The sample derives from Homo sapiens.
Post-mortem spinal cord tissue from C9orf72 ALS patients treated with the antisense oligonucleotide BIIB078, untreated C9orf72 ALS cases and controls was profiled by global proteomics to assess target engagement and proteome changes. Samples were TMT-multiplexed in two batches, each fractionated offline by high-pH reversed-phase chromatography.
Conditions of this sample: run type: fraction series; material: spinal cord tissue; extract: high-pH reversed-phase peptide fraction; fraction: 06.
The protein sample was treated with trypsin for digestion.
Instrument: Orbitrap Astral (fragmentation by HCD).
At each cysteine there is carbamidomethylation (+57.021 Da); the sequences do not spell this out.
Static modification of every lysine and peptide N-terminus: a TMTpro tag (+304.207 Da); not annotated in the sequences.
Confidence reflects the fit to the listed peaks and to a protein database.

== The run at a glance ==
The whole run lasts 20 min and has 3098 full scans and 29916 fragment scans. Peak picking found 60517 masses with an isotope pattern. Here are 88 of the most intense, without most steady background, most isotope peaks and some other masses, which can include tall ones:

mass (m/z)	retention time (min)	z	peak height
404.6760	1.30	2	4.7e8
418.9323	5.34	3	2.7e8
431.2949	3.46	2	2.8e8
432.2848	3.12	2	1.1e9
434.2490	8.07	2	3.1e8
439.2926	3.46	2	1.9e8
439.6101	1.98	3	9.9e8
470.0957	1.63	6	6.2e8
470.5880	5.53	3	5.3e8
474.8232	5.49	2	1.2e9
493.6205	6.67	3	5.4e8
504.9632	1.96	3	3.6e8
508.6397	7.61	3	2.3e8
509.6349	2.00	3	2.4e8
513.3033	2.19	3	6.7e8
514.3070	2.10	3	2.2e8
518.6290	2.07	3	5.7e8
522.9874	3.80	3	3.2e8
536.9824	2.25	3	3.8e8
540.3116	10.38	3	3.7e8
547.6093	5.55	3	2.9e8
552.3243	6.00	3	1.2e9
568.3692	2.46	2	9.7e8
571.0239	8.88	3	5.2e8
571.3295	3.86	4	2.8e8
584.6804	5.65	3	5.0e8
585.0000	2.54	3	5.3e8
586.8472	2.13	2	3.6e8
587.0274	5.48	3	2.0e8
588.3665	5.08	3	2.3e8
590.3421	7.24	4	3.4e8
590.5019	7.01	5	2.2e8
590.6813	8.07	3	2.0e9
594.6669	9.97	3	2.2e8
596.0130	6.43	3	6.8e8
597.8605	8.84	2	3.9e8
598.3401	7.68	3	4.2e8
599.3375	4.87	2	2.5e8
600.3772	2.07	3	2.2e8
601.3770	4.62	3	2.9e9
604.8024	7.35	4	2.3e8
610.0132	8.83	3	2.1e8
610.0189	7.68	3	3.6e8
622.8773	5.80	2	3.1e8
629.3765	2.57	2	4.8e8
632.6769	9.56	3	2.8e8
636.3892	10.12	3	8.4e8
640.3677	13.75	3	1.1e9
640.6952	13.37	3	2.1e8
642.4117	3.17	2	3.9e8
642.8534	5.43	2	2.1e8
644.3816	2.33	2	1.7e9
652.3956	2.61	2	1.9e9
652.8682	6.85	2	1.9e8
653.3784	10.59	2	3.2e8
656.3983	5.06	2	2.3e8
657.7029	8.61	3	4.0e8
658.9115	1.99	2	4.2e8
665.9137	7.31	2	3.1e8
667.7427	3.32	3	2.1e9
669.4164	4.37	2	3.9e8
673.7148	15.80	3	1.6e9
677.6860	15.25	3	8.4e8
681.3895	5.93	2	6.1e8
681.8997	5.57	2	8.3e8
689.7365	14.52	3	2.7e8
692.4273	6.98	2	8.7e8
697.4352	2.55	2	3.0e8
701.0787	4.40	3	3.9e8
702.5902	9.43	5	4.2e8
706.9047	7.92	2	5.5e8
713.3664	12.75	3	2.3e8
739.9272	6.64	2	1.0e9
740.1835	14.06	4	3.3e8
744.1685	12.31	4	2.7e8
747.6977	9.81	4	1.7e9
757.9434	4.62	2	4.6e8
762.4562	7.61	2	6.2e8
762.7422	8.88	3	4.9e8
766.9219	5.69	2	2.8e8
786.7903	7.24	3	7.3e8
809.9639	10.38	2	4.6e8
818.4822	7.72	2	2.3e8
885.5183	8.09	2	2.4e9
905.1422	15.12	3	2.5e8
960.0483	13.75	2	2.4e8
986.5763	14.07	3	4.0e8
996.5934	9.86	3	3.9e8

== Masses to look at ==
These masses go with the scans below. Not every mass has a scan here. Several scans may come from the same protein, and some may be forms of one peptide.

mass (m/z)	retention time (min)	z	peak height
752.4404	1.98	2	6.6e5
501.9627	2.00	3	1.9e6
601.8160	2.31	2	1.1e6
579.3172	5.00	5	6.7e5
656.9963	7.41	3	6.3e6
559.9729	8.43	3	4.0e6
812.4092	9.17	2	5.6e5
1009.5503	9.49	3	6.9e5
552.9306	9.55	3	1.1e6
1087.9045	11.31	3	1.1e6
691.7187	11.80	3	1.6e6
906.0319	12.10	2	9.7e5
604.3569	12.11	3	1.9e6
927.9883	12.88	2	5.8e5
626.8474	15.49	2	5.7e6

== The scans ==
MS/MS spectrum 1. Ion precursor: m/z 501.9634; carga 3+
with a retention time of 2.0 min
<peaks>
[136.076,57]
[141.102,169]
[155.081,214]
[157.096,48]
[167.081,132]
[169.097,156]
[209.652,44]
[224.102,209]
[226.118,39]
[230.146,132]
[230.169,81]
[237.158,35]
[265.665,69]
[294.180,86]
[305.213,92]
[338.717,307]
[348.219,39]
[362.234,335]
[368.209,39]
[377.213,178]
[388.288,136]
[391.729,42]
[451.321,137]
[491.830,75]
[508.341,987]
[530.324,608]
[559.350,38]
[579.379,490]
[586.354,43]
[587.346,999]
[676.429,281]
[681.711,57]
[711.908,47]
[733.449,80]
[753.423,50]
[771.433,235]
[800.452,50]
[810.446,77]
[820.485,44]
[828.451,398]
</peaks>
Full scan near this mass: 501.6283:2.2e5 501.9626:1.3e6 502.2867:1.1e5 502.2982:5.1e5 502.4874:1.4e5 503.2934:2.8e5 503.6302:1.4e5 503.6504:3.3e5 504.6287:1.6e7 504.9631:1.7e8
Likeliest peptide: GPAGPSGPAGK (confidence 99%)
Matched peaks:
* 587.346 = b(4)
* 508.341 = y(2)
* 530.324 = b(3)
* 579.379 = y(3)
* 828.451 = b(7)
* 362.234 = b(1)
* 338.717 = y(4)++
* 676.429 = y(4)
* 771.433 = b(6)
* 155.081 = int(GP)
* 141.102 = int(PA-CO)
* 169.097 = int(PA)
* 451.321 = y(1)
* 305.213 = whole tag
* 733.449 = y(5)
* 810.446 = b(7)-H2O
* 753.423 = b(6)-H2O
* 800.452 = a(7)
* 820.485 = y(6)
* 226.118 = int(PAG)
* 559.350 = a(4)

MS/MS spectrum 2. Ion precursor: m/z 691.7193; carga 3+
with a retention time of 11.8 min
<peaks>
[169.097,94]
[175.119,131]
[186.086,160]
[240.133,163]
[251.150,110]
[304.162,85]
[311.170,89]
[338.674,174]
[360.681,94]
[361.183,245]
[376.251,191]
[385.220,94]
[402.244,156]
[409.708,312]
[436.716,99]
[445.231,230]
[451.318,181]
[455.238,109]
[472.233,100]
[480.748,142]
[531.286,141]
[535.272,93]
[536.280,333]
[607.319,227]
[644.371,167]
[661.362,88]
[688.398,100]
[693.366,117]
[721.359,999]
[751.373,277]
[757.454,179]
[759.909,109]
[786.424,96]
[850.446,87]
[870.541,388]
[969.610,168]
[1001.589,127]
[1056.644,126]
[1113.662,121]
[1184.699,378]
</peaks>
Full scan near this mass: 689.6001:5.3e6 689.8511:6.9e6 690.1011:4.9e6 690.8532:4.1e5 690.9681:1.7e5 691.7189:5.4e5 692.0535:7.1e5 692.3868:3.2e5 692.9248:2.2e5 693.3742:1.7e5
Likeliest peptide: ACANPAAGSVILLENLR (confidence 99%)
Matched peaks:
* 721.359 = b(4)
* 870.541 = y(7)
* 1184.699 = y(11)
* 536.280 = b(2)
* 607.319 = b(3)
* 376.251 = b(1)
* 757.454 = y(6)
* 969.610 = y(8)
* 644.371 = y(5)
* 240.133 = int(PAA)
* 186.086 = int(AN)
* 402.244 = y(3)
* 531.286 = y(4)
* 175.119 = y(1)
* 1056.644 = y(9)
* 1113.662 = y(10)
* 693.366 = a(4)
* 169.097 = int(PA)
* 385.220 = y(3)-NH3

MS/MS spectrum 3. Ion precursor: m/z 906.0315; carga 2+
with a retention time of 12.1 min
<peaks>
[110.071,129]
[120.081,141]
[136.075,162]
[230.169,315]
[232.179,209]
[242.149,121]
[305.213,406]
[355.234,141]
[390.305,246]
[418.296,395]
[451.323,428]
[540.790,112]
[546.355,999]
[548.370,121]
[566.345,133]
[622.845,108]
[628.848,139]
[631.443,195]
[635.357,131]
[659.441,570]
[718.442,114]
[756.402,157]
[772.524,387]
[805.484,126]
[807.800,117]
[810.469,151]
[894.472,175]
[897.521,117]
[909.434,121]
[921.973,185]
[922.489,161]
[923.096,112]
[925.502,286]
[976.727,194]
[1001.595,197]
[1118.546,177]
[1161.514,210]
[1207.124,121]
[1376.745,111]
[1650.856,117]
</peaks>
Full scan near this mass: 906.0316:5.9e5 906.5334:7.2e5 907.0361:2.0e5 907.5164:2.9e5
Likeliest peptide: IQLINN[+0.9840]MLDK (confidence 98%)
Matched peaks:
* 546.355 = b(2)
* 659.441 = b(3)
* 451.323 = y(1)
* 305.213 = whole tag
* 418.296 = b(1)
* 772.524 = b(4)
* 925.502 = y(5)
* 390.305 = a(1)
* 1001.595 = b(6)
* 631.443 = a(3)
* 810.469 = y(4)
* 355.234 = int(QLI)
* 566.345 = y(2)
* 242.149 = int(QL)
* 897.521 = prec-NH3++
* 1376.745 = y(9)-NH3

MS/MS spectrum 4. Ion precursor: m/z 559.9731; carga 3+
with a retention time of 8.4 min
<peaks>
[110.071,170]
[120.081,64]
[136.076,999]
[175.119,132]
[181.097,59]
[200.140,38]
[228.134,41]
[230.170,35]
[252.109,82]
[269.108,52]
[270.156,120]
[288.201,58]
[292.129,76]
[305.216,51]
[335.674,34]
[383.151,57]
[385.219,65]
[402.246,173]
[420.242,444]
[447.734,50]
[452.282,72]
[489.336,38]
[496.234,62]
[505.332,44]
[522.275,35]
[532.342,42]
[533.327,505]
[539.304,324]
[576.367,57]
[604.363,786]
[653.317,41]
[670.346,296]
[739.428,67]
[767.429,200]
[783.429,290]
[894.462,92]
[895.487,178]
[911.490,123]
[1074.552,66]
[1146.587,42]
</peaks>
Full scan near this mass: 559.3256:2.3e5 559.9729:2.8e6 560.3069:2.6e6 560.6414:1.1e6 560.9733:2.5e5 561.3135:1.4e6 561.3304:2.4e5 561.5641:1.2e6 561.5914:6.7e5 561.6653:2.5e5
Likeliest peptide: DIAYQLMHNIR (confidence 99%)
Matched peaks:
* 136.076 = Y immonium
* 604.363 = b(3)
* 533.327 = b(2)
* 420.242 = b(1)
* 539.304 = y(4)
* 670.346 = y(5)
* 783.429 = y(6)
* 767.429 = b(4)
* 895.487 = b(5)
* 402.246 = y(3)
* 110.071 = H immonium
* 175.119 = y(1)
* 911.490 = y(7)
* 270.156 = y(4)++
* 894.462 = y(7)-NH3
* 252.109 = int(HN)
* 292.129 = int(YQ)
* 739.428 = a(4)
* 1074.552 = y(8)
* 385.219 = y(3)-NH3
* 496.234 = int(LMHN)
* 288.201 = y(2)
* 576.367 = a(3)
* 383.151 = int(MHN)
* 269.108 = int(MH)
* 305.216 = whole tag
* 447.734 = y(7)-NH3++
* 505.332 = a(2)
* 653.317 = y(5)-NH3
* 228.134 = int(NI)
* 200.140 = int(NI-CO)
* 522.275 = y(4)-NH3
* 335.674 = y(5)++

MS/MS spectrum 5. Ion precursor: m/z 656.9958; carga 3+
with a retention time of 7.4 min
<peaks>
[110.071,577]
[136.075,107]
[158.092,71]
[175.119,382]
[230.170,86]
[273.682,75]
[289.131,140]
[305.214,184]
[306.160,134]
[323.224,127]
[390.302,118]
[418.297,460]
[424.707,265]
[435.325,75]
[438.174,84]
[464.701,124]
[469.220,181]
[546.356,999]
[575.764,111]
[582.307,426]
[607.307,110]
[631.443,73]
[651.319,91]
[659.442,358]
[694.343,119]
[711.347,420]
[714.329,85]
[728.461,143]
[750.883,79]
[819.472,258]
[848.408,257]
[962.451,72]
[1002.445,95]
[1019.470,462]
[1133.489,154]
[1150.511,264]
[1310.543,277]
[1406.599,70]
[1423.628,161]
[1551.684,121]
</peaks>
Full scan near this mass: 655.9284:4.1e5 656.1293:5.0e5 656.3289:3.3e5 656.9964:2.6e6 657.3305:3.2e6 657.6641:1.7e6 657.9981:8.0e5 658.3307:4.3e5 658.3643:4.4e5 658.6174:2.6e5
Likeliest peptide: LQLCMGNHELYMR (confidence 99%)
Matched peaks:
* 546.356 = b(2)
* 110.071 = H immonium
* 1019.470 = y(8)
* 418.297 = b(1)
* 582.307 = y(4)
* 711.347 = y(5)
* 175.119 = y(1)
* 659.442 = b(3)
* 1310.543 = y(10)
* 424.707 = y(6)++
* 1150.511 = y(9)
* 819.472 = b(4)
* 848.408 = y(6)
* 305.214 = whole tag
* 469.220 = y(3)
* 1423.628 = y(11)
* 1133.489 = y(9)-NH3
* 289.131 = y(2)-NH3
* 306.160 = y(2)
* 1551.684 = y(12)
* 694.343 = b(9)++
* 390.302 = a(1)
* 575.764 = y(9)++
* 136.075 = Y immonium
* 1002.445 = y(8)-NH3
* 651.319 = prec-NH3+++
* 438.174 = int(GNHE)
* 750.883 = b(10)++
* 631.443 = a(3)
* 962.451 = y(7)
* 158.092 = y(1)-NH3
* 1406.599 = y(11)-NH3

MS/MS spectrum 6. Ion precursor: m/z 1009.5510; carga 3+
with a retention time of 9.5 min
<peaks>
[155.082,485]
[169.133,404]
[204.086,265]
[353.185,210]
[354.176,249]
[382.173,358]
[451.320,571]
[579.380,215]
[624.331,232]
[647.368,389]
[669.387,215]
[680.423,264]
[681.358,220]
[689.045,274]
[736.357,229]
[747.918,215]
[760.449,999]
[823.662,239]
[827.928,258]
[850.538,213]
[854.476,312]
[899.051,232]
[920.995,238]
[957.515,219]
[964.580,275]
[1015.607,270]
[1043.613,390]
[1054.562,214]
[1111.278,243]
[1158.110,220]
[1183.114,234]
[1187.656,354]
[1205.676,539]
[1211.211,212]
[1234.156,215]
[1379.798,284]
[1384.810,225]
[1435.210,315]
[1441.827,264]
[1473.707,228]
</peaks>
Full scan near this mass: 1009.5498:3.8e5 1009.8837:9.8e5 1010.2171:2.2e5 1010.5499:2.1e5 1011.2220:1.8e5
Likeliest peptide: GEVGLP[+15.9949]GLSGPVGPP[+15.9949]GNP[+15.9949]GANGLTGAK (confidence 35%); else something unlisted (confidence 65%)
Matched peaks:
* 760.449 = b(5)
* 451.320 = y(1)
* 1205.676 = y(10)
* 1043.613 = b(8)
* 647.368 = b(4)
* 382.173 = int(PP[+15.9949]GN)
* 1187.656 = b(10)
* 964.580 = y(7)
* 1015.607 = a(8)
* 680.423 = y(4)
* 579.380 = y(3)
* 850.538 = y(6)

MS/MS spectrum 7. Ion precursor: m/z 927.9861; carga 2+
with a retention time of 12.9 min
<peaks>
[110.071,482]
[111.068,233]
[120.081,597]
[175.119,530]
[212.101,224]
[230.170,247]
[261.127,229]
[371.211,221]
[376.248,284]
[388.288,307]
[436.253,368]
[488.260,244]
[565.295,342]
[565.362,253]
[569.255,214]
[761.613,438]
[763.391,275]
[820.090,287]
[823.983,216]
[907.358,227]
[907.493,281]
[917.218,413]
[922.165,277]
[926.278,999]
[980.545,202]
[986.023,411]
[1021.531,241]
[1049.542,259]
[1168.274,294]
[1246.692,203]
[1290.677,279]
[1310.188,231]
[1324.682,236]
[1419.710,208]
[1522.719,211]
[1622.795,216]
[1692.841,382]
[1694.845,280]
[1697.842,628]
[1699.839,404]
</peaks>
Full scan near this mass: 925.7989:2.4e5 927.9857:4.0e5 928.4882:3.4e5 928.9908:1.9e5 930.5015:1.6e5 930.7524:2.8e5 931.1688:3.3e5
Likeliest peptide: MEQISQFLQAAER (confidence 75%); else something unlisted (confidence 25%)
Matched peaks:
* 120.081 = F immonium
* 175.119 = y(1)
* 436.253 = b(1)
* 565.295 = b(2)
* 1290.677 = y(11)
* 1049.542 = y(9)
* 1021.531 = b(6)
* 1419.710 = y(12)

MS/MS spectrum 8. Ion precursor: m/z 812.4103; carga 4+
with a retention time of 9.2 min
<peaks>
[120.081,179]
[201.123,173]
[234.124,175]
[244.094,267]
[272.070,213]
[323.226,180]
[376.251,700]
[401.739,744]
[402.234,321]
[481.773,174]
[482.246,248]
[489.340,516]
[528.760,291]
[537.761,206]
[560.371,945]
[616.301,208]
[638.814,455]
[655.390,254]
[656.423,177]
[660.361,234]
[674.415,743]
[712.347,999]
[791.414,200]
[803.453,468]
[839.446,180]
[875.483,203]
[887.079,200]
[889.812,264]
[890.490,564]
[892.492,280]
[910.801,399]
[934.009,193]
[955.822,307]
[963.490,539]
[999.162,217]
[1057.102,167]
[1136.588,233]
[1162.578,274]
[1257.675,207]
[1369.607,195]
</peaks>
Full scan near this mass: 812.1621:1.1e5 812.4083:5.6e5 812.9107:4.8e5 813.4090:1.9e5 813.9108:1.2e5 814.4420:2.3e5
Likeliest peptide: not identified

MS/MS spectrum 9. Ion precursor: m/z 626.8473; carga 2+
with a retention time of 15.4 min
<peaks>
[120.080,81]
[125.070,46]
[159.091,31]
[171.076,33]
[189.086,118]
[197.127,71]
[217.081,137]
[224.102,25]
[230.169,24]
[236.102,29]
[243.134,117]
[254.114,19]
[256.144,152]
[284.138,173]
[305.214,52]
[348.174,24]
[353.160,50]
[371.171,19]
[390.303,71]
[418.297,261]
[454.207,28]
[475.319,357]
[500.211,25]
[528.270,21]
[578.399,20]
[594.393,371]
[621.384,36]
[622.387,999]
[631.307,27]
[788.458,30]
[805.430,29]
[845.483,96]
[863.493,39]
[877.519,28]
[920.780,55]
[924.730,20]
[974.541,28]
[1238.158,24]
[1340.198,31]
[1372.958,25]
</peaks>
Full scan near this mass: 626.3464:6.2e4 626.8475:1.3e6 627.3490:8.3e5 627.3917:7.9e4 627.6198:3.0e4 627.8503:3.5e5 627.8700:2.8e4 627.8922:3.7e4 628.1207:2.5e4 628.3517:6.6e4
Likeliest peptide: IGFPWSEI (confidence 85%); else something unlisted (confidence 15%)
Matched peaks:
* 622.387 = b(3)
* 594.393 = a(3)
* 475.319 = b(2)
* 418.297 = b(1)
* 284.138 = int(PW)
* 256.144 = int(PW-CO)
* 217.081 = int(SE)
* 189.086 = int(SE-CO)
* 243.134 = y(2)-H2O
* 120.080 = F immonium
* 390.303 = a(1)
* 305.214 = whole tag
* 353.160 = int(PWS-H2O)
* 159.091 = W immonium
* 974.541 = b(6)-H2O
* 631.307 = y(5)
* 500.211 = int(PWSE)
* 348.174 = y(3)
* 371.171 = int(PWS)

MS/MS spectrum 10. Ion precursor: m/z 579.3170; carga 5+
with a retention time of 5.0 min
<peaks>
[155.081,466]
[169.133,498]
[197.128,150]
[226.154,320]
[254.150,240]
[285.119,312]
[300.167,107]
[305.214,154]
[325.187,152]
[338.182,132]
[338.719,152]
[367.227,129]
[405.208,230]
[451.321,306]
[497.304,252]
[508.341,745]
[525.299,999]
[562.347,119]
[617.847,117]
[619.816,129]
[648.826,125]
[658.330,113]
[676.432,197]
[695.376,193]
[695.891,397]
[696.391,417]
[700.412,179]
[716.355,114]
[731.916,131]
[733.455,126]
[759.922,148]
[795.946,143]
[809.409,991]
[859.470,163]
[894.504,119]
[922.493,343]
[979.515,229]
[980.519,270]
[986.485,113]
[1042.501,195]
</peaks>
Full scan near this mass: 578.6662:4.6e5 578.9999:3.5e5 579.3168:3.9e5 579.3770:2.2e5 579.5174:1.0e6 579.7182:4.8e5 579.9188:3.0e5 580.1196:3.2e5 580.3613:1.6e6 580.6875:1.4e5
Likeliest peptide: GYP[+15.9949]GNIGPVGAAGAP[+15.9949]GPHGPVGPAGK (confidence 35%); else something unlisted (confidence 65%)
Matched peaks:
* 525.299 = b(2)
* 809.409 = b(5)
* 508.341 = y(2)
* 169.133 = int(PV-CO)
* 155.081 = int(GP)
* 696.391 = y(12)++ M+1
* 695.891 = y(12)++
* 922.493 = b(6)
* 285.119 = int(P[+15.9949]GN)
* 451.321 = y(1)
* 980.519 = b(7) M+1
* 497.304 = a(2)
* 254.150 = int(GPV)
* 979.515 = b(7)
* 676.432 = y(4)
* 695.376 = b(4)
* 859.470 = y(17)++
* 305.214 = whole tag
* 338.719 = y(4)++
* 325.187 = int(PVGA)
* 197.128 = int(PV)
* 759.922 = y(14)++
* 367.227 = y(5)++
* 733.455 = y(5)
* 562.347 = y(3)-NH3
* 894.504 = a(6)

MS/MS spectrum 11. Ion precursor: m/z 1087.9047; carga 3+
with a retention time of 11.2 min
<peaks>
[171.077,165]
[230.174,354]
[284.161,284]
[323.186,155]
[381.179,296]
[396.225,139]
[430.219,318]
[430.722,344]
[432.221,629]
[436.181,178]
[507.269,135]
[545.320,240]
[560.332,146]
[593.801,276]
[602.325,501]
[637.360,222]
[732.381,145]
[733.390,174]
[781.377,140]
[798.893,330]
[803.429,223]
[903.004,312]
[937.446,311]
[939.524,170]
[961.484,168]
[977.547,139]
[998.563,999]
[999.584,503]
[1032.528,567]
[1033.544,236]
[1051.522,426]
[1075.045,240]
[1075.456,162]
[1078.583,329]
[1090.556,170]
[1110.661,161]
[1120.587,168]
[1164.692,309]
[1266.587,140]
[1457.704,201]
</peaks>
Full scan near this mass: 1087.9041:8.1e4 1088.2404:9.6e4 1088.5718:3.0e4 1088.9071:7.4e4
Likeliest peptide: GPSGEAGTAGPP[+15.9949]GTP[+15.9949]GPQGLLGAP[+15.9949]GILGLP[+15.9949]GSR (confidence 35%); else something unlisted (confidence 65%)
Matched peaks:
* 998.563 = y(10)
* 432.221 = y(4)
* 1032.528 = b(9)
* 602.325 = y(6)
* 1078.583 = y(23)-NH3++
* 903.004 = y(19)++
* 284.161 = int(P[+15.9949]GI)
* 803.429 = b(6)
* 1457.704 = b(14)
* 961.484 = b(8)
* 732.381 = b(5)
* 396.225 = int(PQGL)

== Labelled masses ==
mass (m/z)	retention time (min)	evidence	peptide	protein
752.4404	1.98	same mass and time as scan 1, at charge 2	GPAGPSGPAGK	COL1A2
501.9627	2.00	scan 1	GPAGPSGPAGK	COL1A2
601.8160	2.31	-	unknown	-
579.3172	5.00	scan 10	GYP[+15.9949]GNIGPVGAAGAP[+15.9949]GPHGPVGPAGK (only a guess)	COL1A2, if the peptide is right
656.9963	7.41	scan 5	LQLCMGNHELYMR	EZR
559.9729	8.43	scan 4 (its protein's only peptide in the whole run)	DIAYQLMHNIR	ALPL (rests on one peptide)
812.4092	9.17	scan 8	unknown	-
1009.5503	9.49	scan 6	GEVGLP[+15.9949]GLSGPVGPP[+15.9949]GNP[+15.9949]GANGLTGAK (only a guess)	COL1A2, if the peptide is right
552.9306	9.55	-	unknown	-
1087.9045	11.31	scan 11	GPSGEAGTAGPP[+15.9949]GTP[+15.9949]GPQGLLGAP[+15.9949]GILGLP[+15.9949]GSR (only a guess)	COL1A2, if the peptide is right
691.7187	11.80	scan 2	ACANPAAGSVILLENLR	PGK1
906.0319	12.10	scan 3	IQLINN[+0.9840]MLDK	PGK1
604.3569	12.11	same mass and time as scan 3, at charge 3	IQLINN[+0.9840]MLDK	PGK1
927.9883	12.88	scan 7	MEQISQFLQAAER (uncertain)	TAGLN2, if the peptide is right
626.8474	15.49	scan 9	IGFPWSEI	EZR (or a close relative)

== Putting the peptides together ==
- Scans 2 and 3: 2 peptides of Phosphoglycerate kinase 1 (PGK1, P00558). These scans cover residues 107-123 and 221-230 of its 417 residues.
- Scans 5 and 9: 2 peptides of Ezrin (EZR, P15311). These scans cover residues 238-245 and 281-293 of its 586 residues. 1 of the peptides could also come from a close relative.